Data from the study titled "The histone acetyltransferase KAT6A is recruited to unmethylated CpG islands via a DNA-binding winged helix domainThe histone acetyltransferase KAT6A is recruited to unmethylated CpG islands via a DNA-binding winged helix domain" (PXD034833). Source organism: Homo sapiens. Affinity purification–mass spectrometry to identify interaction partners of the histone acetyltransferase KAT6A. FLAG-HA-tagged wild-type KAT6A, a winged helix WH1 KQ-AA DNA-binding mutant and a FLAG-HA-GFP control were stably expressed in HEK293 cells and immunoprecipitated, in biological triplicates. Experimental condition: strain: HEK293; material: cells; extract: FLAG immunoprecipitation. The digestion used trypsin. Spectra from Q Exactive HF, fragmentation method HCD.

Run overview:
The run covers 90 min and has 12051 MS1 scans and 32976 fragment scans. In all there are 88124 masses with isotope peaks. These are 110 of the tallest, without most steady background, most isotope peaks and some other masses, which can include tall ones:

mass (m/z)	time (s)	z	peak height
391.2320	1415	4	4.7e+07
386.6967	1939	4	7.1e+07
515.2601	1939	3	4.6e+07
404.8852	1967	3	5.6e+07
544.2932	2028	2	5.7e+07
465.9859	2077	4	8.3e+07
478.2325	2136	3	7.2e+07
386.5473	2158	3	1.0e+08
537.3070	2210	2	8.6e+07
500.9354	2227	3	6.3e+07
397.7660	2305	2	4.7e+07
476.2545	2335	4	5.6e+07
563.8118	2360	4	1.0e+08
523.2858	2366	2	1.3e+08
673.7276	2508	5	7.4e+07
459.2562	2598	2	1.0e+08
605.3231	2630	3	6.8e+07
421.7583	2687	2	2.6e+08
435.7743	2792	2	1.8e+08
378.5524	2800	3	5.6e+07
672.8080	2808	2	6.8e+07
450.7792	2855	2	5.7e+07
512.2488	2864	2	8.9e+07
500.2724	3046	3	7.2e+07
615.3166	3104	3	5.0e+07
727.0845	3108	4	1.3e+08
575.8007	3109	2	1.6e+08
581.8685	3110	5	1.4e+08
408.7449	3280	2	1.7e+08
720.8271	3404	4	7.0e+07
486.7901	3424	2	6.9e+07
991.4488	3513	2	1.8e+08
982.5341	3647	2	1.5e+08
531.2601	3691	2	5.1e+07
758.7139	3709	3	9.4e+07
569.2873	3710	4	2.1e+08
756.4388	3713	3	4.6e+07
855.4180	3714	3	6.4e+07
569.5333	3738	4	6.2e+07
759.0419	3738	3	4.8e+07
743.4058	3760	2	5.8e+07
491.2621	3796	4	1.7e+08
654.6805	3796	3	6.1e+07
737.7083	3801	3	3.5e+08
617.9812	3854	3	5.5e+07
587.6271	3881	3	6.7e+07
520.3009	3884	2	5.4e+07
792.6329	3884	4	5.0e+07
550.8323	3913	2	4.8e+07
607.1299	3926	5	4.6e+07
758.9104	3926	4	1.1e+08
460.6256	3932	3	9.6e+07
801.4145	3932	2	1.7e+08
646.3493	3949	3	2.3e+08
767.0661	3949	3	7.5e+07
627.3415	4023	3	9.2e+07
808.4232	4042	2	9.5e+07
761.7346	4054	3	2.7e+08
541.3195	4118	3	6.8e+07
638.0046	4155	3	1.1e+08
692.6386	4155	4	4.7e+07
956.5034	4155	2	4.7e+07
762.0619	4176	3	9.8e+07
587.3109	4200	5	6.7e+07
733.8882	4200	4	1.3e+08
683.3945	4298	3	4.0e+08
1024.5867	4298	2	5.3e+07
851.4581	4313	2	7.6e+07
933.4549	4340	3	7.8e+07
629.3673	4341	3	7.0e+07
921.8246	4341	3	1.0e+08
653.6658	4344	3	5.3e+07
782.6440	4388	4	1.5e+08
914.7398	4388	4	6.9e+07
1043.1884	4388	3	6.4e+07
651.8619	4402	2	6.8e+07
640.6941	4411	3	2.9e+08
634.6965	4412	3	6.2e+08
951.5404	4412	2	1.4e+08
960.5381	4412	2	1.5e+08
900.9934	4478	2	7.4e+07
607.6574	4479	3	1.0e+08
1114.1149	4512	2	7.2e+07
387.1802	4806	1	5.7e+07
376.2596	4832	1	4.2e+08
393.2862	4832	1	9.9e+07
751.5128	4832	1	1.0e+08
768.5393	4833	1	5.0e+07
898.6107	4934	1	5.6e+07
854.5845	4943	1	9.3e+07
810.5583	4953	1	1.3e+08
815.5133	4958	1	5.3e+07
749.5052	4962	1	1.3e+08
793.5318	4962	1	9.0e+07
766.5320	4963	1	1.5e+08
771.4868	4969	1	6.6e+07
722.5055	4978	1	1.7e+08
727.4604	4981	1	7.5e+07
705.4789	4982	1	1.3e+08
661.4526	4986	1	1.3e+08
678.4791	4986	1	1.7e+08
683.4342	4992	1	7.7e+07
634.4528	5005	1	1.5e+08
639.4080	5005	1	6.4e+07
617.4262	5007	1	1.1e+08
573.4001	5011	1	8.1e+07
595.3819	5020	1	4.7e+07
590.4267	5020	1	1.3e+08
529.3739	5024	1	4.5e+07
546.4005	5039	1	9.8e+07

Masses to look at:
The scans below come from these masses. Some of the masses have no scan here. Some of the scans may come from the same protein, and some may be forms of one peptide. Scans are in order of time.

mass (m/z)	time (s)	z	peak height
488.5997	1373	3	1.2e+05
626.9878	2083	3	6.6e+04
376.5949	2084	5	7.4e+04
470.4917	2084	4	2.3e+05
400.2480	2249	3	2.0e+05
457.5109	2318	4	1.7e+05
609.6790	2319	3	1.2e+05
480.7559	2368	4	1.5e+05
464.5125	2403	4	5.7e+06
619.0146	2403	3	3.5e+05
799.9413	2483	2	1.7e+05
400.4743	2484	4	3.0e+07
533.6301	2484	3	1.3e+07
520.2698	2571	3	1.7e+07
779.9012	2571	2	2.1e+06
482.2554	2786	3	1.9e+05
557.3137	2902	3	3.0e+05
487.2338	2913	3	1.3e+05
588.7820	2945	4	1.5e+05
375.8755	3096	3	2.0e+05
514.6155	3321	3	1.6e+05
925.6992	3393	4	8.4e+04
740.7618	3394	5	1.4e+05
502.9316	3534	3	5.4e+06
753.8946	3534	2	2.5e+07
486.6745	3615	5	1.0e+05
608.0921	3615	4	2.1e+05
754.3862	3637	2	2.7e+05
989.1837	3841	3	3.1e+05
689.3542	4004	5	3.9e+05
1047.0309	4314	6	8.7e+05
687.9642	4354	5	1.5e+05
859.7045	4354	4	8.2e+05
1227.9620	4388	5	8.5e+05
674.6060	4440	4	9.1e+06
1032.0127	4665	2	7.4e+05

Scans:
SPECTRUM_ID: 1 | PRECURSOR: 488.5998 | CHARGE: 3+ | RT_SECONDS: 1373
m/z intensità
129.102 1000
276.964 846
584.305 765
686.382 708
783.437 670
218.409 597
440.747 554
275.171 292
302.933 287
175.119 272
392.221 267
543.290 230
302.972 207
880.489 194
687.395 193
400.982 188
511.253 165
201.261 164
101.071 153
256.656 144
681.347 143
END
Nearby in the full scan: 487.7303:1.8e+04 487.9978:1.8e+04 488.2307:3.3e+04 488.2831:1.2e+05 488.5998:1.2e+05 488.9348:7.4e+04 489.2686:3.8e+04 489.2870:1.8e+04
Peak labels:
y7: 686.38
y8: 783.44
y8^2: 392.22
y9: 880.49
y9^2: 440.75
b6: 584.31
y1-H2O: 129.10
Matches: {"TKGEPAPPPGKAGEK": "60%"}
From: Zinc finger CCCH domain-containing protein 18 (ZC3H18, Q86VM9), if the peptide is right

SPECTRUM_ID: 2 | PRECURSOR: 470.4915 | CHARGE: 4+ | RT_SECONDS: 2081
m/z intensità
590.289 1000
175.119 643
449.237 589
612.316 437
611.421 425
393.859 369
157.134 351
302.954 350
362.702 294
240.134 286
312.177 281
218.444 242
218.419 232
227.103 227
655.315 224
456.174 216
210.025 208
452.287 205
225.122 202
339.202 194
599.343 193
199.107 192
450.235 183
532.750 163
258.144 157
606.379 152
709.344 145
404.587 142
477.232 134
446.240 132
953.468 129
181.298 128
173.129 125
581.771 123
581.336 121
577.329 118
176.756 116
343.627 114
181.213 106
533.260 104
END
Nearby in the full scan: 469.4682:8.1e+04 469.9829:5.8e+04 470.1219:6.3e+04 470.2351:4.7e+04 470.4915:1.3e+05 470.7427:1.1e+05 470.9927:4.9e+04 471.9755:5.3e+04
Peak labels:
y1: 175.12
y2: 312.18
y3: 449.24
y3^2: 225.12
y4: 577.33
y5^2: 362.70
y7: 953.47
y7^2: 477.23
y9^2: 590.29
y9^3: 393.86
b2: 258.14
b5: 599.34
y8-H2O^2: 532.75
y9-NH3^2: 581.77
b2-H2O: 240.13
b3-H2O: 339.20
b4-H2O: 452.29
b5-H2O: 581.34
TP internal: 199.11
PE internal: 227.10
PEND internal: 456.17
Matches: {"EKVIETPENDFKHHR": "99%"}
From: Nuclear speckle splicing regulatory protein 1 (NSRP1, Q9H0G5)

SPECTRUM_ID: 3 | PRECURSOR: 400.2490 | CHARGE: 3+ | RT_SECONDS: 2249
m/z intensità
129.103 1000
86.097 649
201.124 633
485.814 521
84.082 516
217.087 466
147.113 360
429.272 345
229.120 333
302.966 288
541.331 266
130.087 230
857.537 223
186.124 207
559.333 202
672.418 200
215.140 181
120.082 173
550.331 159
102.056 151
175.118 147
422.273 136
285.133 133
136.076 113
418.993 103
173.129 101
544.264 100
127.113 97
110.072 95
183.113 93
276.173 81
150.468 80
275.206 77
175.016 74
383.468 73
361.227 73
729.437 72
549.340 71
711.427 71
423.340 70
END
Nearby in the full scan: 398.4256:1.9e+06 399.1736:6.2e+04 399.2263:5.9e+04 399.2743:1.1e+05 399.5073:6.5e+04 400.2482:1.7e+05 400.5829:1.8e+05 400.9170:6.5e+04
Peak labels:
y1: 147.11
y2: 275.21
y3: 422.27
y4: 559.33
y5: 672.42
y7: 857.54
y7^2: 429.27
y8^2: 485.81
y9^2: 550.33
b2: 229.12
y1-H2O: 129.10
y1-NH3: 130.09
y9-H2O^2: 541.33
a2: 201.12
GK internal: 186.12
FK internal: 276.17
HF internal: 285.13
imm K-NH3: 84.08
imm L/I: 86.10
imm E: 102.06
imm H: 110.07
imm F: 120.08
Matches: {"VELGKIHFKK": "99%"}
From: Histone-lysine N-methyltransferase SETD2 (SETD2, Q9BYW2)

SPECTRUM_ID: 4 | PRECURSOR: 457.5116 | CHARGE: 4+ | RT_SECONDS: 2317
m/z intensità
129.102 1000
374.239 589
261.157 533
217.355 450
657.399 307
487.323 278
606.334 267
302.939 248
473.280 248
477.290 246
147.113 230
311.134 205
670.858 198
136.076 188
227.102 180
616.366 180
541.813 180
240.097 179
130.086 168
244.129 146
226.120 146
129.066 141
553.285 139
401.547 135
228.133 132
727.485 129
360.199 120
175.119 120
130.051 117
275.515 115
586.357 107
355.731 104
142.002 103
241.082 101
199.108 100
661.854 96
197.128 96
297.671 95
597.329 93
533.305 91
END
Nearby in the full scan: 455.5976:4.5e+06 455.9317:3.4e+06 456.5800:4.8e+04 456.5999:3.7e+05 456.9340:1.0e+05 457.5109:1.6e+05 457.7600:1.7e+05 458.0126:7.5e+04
Peak labels:
y1: 147.11
y2: 261.16
y3: 374.24
y4: 487.32
y5: 616.37
b2^2: 129.10
b7: 727.49
b8^3: 275.52
b9^2: 477.29
b10^2: 541.81
b11^2: 606.33
b12^2: 670.86
y1-NH3: 130.09
y2-NH3: 244.13
b7-NH3^2: 355.73
b10-NH3^2: 533.31
b11-H2O^2: 597.33
b12-H2O^2: 661.85
GA internal: 129.07
TP internal: 199.11
PE internal: 227.10
LN internal: 228.13
Matches: {"KKGAKLTPEEEEILNK": "99%"}
From: Small ribosomal subunit protein eS8 (RPS8, P62241)

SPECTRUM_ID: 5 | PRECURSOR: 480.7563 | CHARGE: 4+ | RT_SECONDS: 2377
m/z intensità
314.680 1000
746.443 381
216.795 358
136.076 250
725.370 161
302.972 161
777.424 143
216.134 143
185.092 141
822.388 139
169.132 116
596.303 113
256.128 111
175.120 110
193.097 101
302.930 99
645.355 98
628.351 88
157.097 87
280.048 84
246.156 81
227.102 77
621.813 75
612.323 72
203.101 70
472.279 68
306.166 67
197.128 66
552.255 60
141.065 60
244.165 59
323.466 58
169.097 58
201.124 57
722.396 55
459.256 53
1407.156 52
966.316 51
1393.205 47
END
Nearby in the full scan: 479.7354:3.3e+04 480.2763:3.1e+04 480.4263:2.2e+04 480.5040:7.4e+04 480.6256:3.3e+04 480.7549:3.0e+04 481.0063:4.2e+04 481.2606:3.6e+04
Peak labels:
y1: 175.12
y2: 246.16
y5: 628.35
y5^2: 314.68
y11^2: 612.32
y13^2: 725.37
b2: 203.10
y5-NH3^2: 306.17
b2-H2O: 185.09
b3-H2O: 256.13
PTKPGD internal: 596.30
Matches: {"TTAPVPEPTKPGDPREAR at M+1": "90%"}
From: Zinc finger CCCH domain-containing protein 18 (ZC3H18, Q86VM9)

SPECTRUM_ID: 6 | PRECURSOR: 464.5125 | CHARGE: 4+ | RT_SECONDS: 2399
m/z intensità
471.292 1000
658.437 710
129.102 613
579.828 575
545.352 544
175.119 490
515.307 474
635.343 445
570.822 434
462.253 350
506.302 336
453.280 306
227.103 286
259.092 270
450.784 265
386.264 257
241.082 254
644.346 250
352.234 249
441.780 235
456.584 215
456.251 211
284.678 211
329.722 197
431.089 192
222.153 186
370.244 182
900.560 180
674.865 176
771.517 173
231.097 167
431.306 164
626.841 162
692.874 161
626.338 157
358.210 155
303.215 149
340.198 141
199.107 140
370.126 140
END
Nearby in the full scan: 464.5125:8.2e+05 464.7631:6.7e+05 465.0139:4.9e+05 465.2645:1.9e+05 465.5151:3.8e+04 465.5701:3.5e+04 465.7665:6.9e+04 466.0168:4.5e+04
Peak labels:
y1: 175.12
y2: 303.22
y3: 431.31
y4: 545.35
y5: 658.44
y5^2: 329.72
y6: 771.52
y6^2: 386.26
y7: 900.56
y7^2: 450.78
y8^2: 515.31
y9^2: 579.83
y10^2: 644.35
y11^2: 692.87
y11^3: 462.25
b4: 370.24
b5: 471.29
b6^2: 284.68
y7-H2O^2: 441.78
y8-H2O^2: 506.30
y9-H2O^2: 570.82
y10-H2O^2: 635.34
b4-H2O: 352.23
b5-H2O: 453.28
TP internal: 199.11
PE internal: 227.10
EE-CO internal: 231.10
EE-H2O internal: 241.08
EE internal: 259.09
Matches: {"GAKLTPEEEEILNKKR": "99%"}
From: Small ribosomal subunit protein eS8 (RPS8, P62241)

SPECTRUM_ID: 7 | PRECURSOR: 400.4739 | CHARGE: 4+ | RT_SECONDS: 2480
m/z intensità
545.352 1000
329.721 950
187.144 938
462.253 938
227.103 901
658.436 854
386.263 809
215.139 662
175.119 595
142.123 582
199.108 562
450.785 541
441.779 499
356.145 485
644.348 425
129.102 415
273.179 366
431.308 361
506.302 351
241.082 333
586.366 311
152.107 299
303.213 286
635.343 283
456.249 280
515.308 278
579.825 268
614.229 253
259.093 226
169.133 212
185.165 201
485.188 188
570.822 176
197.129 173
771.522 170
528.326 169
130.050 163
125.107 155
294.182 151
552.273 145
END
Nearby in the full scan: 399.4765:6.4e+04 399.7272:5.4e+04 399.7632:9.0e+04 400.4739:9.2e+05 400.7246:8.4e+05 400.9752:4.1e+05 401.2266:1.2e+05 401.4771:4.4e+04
Compared with scan 6, this peptide measures about 256.15 Da lighter. The peaks in common include that scan's y5^2, y6, y6^2, y7^2, y8^2, y9^2, y10^2 and y11^3. Moved by the same mass: that scan's b5 to 215.14 (b2 here).
Peak labels:
y1: 175.12
y2: 303.21
y3: 431.31
y4: 545.35
y4^2: 273.18
y5: 658.44
y5^2: 329.72
y6: 771.52
y6^2: 386.26
y7^2: 450.79
y8^2: 515.31
y9^2: 579.83
y10^2: 644.35
y11^3: 462.25
b2: 215.14
y4-NH3: 528.33
y7-H2O^2: 441.78
y8-H2O^2: 506.30
y9-H2O^2: 570.82
y10-H2O^2: 635.34
b2-H2O: 197.13
b3-H2O: 294.18
a2: 187.14
TP internal: 199.11
PE internal: 227.10
EE-H2O internal: 241.08
EE internal: 259.09
PEE internal: 356.15
PEEE internal: 485.19
PEEEE internal: 614.23
Matches: {"LTPEEEEILNKKR": "99%"}
From: Small ribosomal subunit protein eS8 (RPS8, P62241)

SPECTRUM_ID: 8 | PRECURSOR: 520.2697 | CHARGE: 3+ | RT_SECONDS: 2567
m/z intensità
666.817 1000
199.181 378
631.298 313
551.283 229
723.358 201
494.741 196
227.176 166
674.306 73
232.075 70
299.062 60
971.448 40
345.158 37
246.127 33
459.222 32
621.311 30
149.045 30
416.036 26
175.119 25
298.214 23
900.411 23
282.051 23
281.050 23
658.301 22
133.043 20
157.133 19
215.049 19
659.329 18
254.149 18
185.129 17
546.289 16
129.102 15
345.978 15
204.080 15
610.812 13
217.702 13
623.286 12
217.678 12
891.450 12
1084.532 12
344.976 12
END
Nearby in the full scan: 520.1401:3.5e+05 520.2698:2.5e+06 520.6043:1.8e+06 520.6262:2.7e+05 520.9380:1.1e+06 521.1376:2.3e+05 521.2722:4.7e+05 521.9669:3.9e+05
Peak labels:
y1: 175.12
y6: 674.31
y8^2: 459.22
y9^2: 494.74
y10^2: 551.28
y11^2: 631.30
y12^2: 666.82
y13^2: 723.36
b2: 227.18
b3: 298.21
y8-NH3: 900.41
y9-NH3: 971.45
y10-NH3: 1084.53
y12-NH3^2: 658.30
a2: 199.18
LA-CO internal: 157.13
LA internal: 185.13
AC(+57.02)-CO internal: 204.08
AC(+57.02) internal: 232.08
LAC(+57.02) internal: 345.16
imm C(cam): 133.04
Matches: {"LLAC(+57.02)IASRPGQC(+57.02)GR": "99%"}
From: Small ribosomal subunit protein eS8 (RPS8, P62241)

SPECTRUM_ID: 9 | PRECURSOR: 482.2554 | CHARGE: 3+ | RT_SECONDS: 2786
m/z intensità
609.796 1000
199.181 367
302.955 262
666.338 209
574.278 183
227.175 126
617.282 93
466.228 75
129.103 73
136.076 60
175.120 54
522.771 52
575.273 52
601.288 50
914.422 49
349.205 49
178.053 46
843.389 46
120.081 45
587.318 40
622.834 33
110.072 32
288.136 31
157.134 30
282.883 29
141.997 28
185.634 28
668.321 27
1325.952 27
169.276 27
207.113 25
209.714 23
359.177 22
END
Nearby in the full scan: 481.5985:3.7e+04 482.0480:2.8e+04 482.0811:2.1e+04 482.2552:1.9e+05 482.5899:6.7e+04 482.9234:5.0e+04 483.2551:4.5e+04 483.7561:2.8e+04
Relative to scan 8, the neutral mass is about 114.04 Da lighter. Recurring here: scan 8's b2 and y1. Moved by the same mass, divided by the ion's charge: scan 8's y11^2 to 574.28, y12^2 to 609.80, y13^2 to 666.34.
Peak labels:
y1: 175.12
y6: 617.28
y9^2: 466.23
y10^2: 522.77
y11^2: 574.28
y12^2: 609.80
y13^2: 666.34
b2: 227.18
y8-NH3: 843.39
y9-NH3: 914.42
y12-NH3^2: 601.29
a2: 199.18
LAC internal: 288.14
ACIA internal: 359.18
Matches: {"LLACIASRPGQCGR": "99%"}
From: Small ribosomal subunit protein eS8 (RPS8, P62241)

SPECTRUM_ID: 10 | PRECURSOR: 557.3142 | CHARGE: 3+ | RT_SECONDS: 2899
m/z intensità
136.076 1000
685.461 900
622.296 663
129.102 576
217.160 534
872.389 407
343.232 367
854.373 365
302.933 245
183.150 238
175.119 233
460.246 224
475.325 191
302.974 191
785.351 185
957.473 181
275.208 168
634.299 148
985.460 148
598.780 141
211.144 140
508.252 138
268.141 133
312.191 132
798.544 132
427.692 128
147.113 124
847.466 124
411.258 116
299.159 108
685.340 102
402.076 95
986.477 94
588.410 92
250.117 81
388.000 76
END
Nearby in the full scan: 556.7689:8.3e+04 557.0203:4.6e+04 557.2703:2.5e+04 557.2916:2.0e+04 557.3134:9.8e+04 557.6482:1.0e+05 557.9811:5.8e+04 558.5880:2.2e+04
Peak labels:
y1: 147.11
y2: 275.21
y4: 475.33
y5: 588.41
y6: 685.46
y6^2: 343.23
y7: 798.54
b4: 508.25
b5: 622.30
b6: 785.35
b7: 872.39
y1-H2O: 129.10
b7-H2O: 854.37
b7-H2O^2: 427.69
LP-CO internal: 183.15
LP internal: 211.14
PIT internal: 312.19
SLPI internal: 411.26
imm Y: 136.08
Matches: {"RSTYNYSLPITVKK": "99%"}
From: General transcription factor 3C polypeptide 5 (GTF3C5, Q9Y5Q8)

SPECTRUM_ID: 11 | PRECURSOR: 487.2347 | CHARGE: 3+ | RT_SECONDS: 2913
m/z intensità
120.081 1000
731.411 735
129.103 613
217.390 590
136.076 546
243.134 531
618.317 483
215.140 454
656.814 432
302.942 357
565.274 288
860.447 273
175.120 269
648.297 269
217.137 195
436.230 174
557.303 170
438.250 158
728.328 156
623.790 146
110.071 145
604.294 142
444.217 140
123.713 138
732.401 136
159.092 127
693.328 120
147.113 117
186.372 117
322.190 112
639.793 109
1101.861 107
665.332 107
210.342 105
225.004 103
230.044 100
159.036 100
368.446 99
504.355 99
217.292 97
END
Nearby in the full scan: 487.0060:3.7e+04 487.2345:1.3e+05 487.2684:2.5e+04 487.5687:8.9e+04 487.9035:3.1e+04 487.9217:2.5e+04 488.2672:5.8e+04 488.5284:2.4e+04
Peak labels:
y1: 175.12
y2: 322.19
y3: 436.23
y4: 565.27
y5: 728.33
y10^2: 656.81
b5: 604.29
y10-NH3^2: 648.30
imm F: 120.08
imm Y: 136.08
imm W: 159.09
Matches: {"FWRGGQYENFR": "99%"}
From: Zinc finger CCCH domain-containing protein 18 (ZC3H18, Q86VM9)

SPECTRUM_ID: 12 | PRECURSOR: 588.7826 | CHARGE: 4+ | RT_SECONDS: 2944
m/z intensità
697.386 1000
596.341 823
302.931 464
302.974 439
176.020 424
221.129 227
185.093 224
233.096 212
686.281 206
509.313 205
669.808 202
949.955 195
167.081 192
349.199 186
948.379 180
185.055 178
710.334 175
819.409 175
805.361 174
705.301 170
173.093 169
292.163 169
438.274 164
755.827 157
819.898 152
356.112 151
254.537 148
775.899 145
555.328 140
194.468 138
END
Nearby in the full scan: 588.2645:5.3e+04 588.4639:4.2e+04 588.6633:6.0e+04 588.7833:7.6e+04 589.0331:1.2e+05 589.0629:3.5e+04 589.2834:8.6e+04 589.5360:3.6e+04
Peak labels:
y3: 438.27
y4: 509.31
y5: 596.34
y6: 697.39
y6^2: 349.20
b12^2: 705.30
b6-H2O: 686.28
b8-H2O: 948.38
a2: 233.10
Matches: {"EMEKGEFDDKEAFVTSAYKK": "90%"}
From: Nuclear speckle splicing regulatory protein 1 (NSRP1, Q9H0G5)

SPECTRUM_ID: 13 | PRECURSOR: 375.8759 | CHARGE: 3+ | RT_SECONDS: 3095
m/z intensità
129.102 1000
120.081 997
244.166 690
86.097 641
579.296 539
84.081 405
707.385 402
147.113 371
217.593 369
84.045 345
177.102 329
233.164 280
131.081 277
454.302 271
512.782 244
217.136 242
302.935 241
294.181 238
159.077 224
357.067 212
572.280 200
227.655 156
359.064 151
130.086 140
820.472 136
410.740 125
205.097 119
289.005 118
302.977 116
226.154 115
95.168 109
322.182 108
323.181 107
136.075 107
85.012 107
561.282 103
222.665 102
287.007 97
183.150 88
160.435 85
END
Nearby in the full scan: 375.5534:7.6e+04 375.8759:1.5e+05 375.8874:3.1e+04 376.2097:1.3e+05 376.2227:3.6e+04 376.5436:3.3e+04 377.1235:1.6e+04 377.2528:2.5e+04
Peak labels:
y1: 147.11
y2: 294.18
y5: 579.30
y6: 707.39
y7: 820.47
y7^2: 410.74
y9^2: 512.78
b2: 159.08
y1-H2O: 129.10
y1-NH3: 130.09
a2: 131.08
GF-CO internal: 177.10
GF internal: 205.10
imm K-NH3: 84.08
imm L/I: 86.10
imm F: 120.08
Matches: {"TGFIKGPMFK": "99%"}
From: Histone-lysine N-methyltransferase SETD2 (SETD2, Q9BYW2)

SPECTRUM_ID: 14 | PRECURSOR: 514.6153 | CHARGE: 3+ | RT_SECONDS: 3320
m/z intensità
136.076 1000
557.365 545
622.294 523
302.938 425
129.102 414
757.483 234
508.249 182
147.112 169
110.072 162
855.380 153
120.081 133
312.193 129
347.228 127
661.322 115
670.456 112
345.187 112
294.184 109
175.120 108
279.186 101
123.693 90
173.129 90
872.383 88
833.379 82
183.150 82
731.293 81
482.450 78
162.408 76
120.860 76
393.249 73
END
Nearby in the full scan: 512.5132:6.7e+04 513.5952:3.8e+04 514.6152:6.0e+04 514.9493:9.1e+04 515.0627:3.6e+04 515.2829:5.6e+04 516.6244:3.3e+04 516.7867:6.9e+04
Compared with scan 10, this peptide measures about 128.10 Da lighter. Shared peaks include that scan's b4, b5, b7 and y1. Shifted by that mass, divided by the ion's charge: that scan's y4 to 347.23 (y3 here), y6 to 557.37 (y5 here), y6^2 to 279.19 (y5^2 here).
Peak labels:
y1: 147.11
y3: 347.23
y5: 557.37
y5^2: 279.19
y7: 757.48
b3: 345.19
b4: 508.25
b5: 622.29
b7: 872.38
y1-H2O: 129.10
PIT internal: 312.19
imm Y: 136.08
Matches: {"RSTYNYSLPITVK": "99%"}
From: General transcription factor 3C polypeptide 5 (GTF3C5, Q9Y5Q8)

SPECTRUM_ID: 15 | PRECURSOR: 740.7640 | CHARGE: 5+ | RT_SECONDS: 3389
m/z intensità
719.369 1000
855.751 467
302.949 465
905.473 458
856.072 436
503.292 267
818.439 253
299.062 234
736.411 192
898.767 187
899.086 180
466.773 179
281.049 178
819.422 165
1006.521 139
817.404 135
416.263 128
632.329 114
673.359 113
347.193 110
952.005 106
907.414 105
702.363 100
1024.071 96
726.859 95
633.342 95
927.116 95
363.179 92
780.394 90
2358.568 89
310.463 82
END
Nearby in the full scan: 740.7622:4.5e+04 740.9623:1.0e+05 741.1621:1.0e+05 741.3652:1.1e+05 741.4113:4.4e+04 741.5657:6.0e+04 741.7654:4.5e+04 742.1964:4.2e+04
Peak labels:
y3: 416.26
y4: 503.29
y5: 632.33
y6: 719.37
y7: 818.44
y8: 905.47
y9: 1006.52
b6: 736.41
b8^2: 466.77
b18^3: 673.36
b19^3: 702.36
b22^3: 817.40
b23^3: 855.75
b24^3: 898.77
Matches: {"KTQQLHPVLQKPSVFGNDSDDDDETSVSESLQR": "90%"}
From: Nuclear speckle splicing regulatory protein 1 (NSRP1, Q9H0G5)

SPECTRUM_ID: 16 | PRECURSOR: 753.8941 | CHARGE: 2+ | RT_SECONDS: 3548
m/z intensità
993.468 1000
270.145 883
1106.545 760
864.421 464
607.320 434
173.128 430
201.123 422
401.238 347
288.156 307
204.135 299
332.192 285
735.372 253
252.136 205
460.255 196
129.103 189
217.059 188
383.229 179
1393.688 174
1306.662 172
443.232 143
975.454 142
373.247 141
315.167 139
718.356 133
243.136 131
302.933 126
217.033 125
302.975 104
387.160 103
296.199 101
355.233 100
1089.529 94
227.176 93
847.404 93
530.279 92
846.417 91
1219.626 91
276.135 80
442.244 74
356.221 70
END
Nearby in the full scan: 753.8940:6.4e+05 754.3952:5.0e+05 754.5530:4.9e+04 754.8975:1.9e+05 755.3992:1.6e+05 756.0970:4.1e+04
Peak labels:
y2: 204.14
y3: 332.19
y4: 460.26
y5: 607.32
y6: 735.37
y7: 864.42
y8: 993.47
y9: 1106.55
y10: 1219.63
y11: 1306.66
y12: 1393.69
b2: 201.12
b3: 288.16
b4: 401.24
y1-H2O: 129.10
y3-NH3: 315.17
y4-H2O: 442.24
y4-NH3: 443.23
y6-NH3: 718.36
y7-H2O: 846.42
y7-NH3: 847.40
y8-H2O: 975.45
y9-NH3: 1089.53
b3-H2O: 270.15
b4-H2O: 383.23
a2: 173.13
a4: 373.25
LL internal: 227.18
LE internal: 243.14
QF internal: 276.14
LLE internal: 356.22
Matches: {"ISSLLEEQFQQGK": "99%"}
From: Small ribosomal subunit protein eS8 (RPS8, P62241)

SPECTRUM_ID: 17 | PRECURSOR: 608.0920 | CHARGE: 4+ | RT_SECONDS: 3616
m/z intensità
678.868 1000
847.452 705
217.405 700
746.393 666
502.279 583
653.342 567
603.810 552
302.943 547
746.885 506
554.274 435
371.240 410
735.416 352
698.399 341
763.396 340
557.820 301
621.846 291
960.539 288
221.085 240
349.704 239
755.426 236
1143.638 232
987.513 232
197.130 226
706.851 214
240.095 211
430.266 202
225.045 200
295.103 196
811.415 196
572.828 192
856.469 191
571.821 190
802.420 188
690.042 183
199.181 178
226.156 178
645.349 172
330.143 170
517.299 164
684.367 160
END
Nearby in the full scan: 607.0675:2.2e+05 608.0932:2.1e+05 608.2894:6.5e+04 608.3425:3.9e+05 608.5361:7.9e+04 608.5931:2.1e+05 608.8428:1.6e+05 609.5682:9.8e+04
Peak labels:
y4: 430.27
y5: 517.30
y6: 645.35
y7: 746.39
y8: 847.45
y9: 960.54
b9^2: 557.82
b10^2: 621.85
b11^2: 678.87
b12^2: 735.42
b6-H2O: 755.43
Matches: {"KKKEQMIDLQNLLTTQSPSVK": "90%"}
From: U3 small nucleolar RNA-associated protein 14 homolog A (UTP14A, Q9BVJ6)

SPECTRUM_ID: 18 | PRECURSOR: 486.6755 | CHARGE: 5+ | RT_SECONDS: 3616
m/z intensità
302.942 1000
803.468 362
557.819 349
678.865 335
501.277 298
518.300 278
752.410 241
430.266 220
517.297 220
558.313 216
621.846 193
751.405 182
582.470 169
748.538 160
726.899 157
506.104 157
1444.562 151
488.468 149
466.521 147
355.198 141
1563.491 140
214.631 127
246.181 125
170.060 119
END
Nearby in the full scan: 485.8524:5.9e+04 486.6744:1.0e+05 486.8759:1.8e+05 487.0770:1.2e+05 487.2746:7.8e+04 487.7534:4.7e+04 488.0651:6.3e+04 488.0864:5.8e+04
The same neutral mass as scan 17, at another charge and at about the same time. Shared peaks include that scan's b9^2, b10^2, b11^2, y4 and y5.
Peak labels:
y2: 246.18
y4: 430.27
y5: 517.30
b8^2: 501.28
b9^2: 557.82
b10^2: 621.85
b11^2: 678.87
b12-NH3^2: 726.90
Matches: {"KKKEQMIDLQNLLTTQSPSVK": "90%"}
From: U3 small nucleolar RNA-associated protein 14 homolog A (UTP14A, Q9BVJ6)

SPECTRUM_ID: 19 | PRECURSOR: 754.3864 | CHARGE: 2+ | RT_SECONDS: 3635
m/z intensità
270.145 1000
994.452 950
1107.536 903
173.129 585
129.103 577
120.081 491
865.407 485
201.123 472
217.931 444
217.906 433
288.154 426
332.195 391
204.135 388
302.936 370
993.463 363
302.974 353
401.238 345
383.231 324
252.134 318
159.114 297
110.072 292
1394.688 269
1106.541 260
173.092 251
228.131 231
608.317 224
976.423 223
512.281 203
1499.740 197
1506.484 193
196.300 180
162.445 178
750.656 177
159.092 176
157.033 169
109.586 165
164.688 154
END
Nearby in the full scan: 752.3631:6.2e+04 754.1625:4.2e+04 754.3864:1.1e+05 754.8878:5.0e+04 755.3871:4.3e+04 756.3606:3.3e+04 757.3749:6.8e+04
Against scan 16, this peptide measures about 0.98 Da heavier. The peaks in common include scan 16's b2, b3, b4, y2 and y3. Moved by the same mass: that scan's y7 to 865.41, y8 to 994.45, y9 to 1107.54, y12 to 1394.69.
Peak labels:
y2: 204.14
y3: 332.20
y7: 865.41
y8: 994.45
y9: 1107.54
y12: 1394.69
b2: 201.12
b3: 288.15
b4: 401.24
y1-H2O: 129.10
b3-H2O: 270.15
b4-H2O: 383.23
a2: 173.13
imm F: 120.08
Matches: {"ISSLLEEQFQ(+0.98)QGK": "85%", "ISSLLEEQFQQ(+0.98)GK": "5%", "ISSLLEEQ(+0.98)FQQGK": "5%"}
Too few site-determining ions to place the modification firmly.
From: Small ribosomal subunit protein eS8 (RPS8, P62241)

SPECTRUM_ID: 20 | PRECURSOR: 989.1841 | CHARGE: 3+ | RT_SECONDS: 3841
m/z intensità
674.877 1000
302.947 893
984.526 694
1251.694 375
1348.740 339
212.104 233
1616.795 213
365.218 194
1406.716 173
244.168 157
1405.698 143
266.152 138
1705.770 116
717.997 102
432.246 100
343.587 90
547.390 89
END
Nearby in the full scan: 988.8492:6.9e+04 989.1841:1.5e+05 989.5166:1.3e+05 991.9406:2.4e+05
Peak labels:
y2: 244.17
y4: 432.25
y12: 1251.69
y13: 1348.74
y13^2: 674.88
b13: 1405.70
b15: 1616.80
PN internal: 212.10
PPA internal: 266.15
PPAV internal: 365.22
Matches: {"FLTALGNEKQSDTPNPPAVPLQVDSTPK at M+1": "60%"}
From: Histone-lysine N-methyltransferase SETD2 (SETD2, Q9BYW2), if the peptide is right

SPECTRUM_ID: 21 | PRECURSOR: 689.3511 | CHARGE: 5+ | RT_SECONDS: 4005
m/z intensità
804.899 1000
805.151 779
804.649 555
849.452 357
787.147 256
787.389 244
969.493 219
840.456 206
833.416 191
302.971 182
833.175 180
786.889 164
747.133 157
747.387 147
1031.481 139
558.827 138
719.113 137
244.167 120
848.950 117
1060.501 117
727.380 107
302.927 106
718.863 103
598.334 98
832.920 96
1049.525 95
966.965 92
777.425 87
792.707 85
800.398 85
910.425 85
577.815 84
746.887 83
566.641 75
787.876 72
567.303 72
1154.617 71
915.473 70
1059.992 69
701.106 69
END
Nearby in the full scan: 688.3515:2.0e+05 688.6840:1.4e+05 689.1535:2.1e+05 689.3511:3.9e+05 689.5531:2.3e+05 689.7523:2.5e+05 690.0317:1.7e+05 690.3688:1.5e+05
Peak labels:
y4: 598.33
y5: 727.38
y6: 840.46
y7: 969.49
y9: 1154.62
y9^2: 577.82
y14-H2O^2: 849.45
y18-NH3^2: 1049.53
Matches: {"LLAC(+57.02)IASRPGQ(+0.98)C(+57.02)GRADGYVLEGKELEFYLR": "35%", "LLAC(+57.02)IASRPGQC(+57.02)GRADGYVLEGKELEFYLR at M+1": "25%"}
Deamidation and a 13C precursor both add about 1 Da.
From: Small ribosomal subunit protein eS8 (RPS8, P62241), if the peptide is right

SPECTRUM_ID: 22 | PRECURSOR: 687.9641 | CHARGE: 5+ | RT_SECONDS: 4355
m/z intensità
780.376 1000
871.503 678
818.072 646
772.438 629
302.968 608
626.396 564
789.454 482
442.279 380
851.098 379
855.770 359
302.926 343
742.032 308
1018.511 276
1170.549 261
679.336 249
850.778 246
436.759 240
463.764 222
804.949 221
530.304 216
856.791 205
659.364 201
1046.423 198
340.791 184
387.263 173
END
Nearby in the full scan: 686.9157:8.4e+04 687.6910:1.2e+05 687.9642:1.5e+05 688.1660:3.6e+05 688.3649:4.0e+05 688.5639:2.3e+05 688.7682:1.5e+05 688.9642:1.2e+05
Peak labels:
y4: 442.28
y6: 626.40
y7: 789.45
y8^2: 463.76
y16^2: 1018.51
y16^3: 679.34
y18^3: 742.03
y19^3: 780.38
y20^3: 818.07
y21^3: 855.77
b6: 659.36
b7: 772.44
b8: 871.50
Matches: {"TLVKNCIVLIDSTPYRQWYESHYALPLGR": "90%"}
From: Small ribosomal subunit protein eS8 (RPS8, P62241)

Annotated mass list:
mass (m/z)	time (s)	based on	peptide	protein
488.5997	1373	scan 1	TKGEPAPPPGKAGEK (uncertain)	ZC3H18, if the peptide is right
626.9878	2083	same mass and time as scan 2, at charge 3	EKVIETPENDFKHHR	NSRP1
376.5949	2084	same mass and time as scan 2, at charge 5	EKVIETPENDFKHHR	NSRP1
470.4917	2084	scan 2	EKVIETPENDFKHHR	NSRP1
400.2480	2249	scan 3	VELGKIHFKK	SETD2
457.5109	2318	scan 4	KKGAKLTPEEEEILNK	RPS8
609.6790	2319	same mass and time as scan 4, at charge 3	KKGAKLTPEEEEILNK	RPS8
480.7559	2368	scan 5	TTAPVPEPTKPGDPREAR at M+1	ZC3H18
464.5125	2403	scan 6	GAKLTPEEEEILNKKR	RPS8
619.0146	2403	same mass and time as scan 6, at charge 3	GAKLTPEEEEILNKKR	RPS8
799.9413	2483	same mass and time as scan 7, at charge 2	LTPEEEEILNKKR	RPS8
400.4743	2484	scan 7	LTPEEEEILNKKR	RPS8
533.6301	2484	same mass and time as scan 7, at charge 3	LTPEEEEILNKKR	RPS8
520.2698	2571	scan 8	LLAC(+57.02)IASRPGQC(+57.02)GR	RPS8
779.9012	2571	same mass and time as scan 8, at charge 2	LLAC(+57.02)IASRPGQC(+57.02)GR	RPS8
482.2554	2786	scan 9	LLACIASRPGQCGR	RPS8
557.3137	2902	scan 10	RSTYNYSLPITVKK	GTF3C5
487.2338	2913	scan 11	FWRGGQYENFR	ZC3H18
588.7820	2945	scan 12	EMEKGEFDDKEAFVTSAYKK	NSRP1
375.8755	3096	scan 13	TGFIKGPMFK	SETD2
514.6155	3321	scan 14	RSTYNYSLPITVK	GTF3C5
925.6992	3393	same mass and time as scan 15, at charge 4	KTQQLHPVLQKPSVFGNDSDDDDETSVSESLQR	NSRP1
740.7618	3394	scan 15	KTQQLHPVLQKPSVFGNDSDDDDETSVSESLQR	NSRP1
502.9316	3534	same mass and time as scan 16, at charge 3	ISSLLEEQFQQGK	RPS8
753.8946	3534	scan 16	ISSLLEEQFQQGK	RPS8
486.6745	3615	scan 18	KKKEQMIDLQNLLTTQSPSVK	UTP14A
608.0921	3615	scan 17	KKKEQMIDLQNLLTTQSPSVK	UTP14A
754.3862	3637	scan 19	ISSLLEEQFQ(+0.98)QGK (site uncertain)	RPS8
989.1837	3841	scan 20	FLTALGNEKQSDTPNPPAVPLQVDSTPK at M+1 (uncertain)	SETD2, if the peptide is right
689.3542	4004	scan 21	LLAC(+57.02)IASRPGQ(+0.98)C(+57.02)GRADGYVLEGKELEFYLR (only a guess)	RPS8, if the peptide is right
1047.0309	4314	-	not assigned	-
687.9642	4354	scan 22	TLVKNCIVLIDSTPYRQWYESHYALPLGR	RPS8
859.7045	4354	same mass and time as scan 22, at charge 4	TLVKNCIVLIDSTPYRQWYESHYALPLGR	RPS8
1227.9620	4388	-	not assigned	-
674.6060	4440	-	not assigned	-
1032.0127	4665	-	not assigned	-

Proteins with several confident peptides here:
- Scans 2, 12 and 15: 3 peptides of Nuclear speckle splicing regulatory protein 1 (NSRP1, Q9H0G5). These scans cover residues 15-47, 131-150 and 270-284 of its 558 residues.
- Scans 3 and 13: 2 peptides of Histone-lysine N-methyltransferase SETD2 (SETD2, Q9BYW2). These scans cover residues 38-47 and 137-146 of its 2564 residues. Scan 20 may belong here too.
- Scans 4, 6, 7, 8, 9, 16, 19 and 22: 6 peptides of Small ribosomal subunit protein eS8 (RPS8, P62241). These scans cover residues 95-141 and 158-184 of its 208 residues. Scan 21 may belong here too.
- Scans 5 and 11: 2 peptides of Zinc finger CCCH domain-containing protein 18 (ZC3H18, Q86VM9). These scans cover residues 379-389 and 652-669 of its 953 residues. Scan 1 may belong here too.
- Scans 10 and 14: 2 peptides of General transcription factor 3C polypeptide 5 (GTF3C5, Q9Y5Q8). These scans cover residues 342-355 of its 519 residues.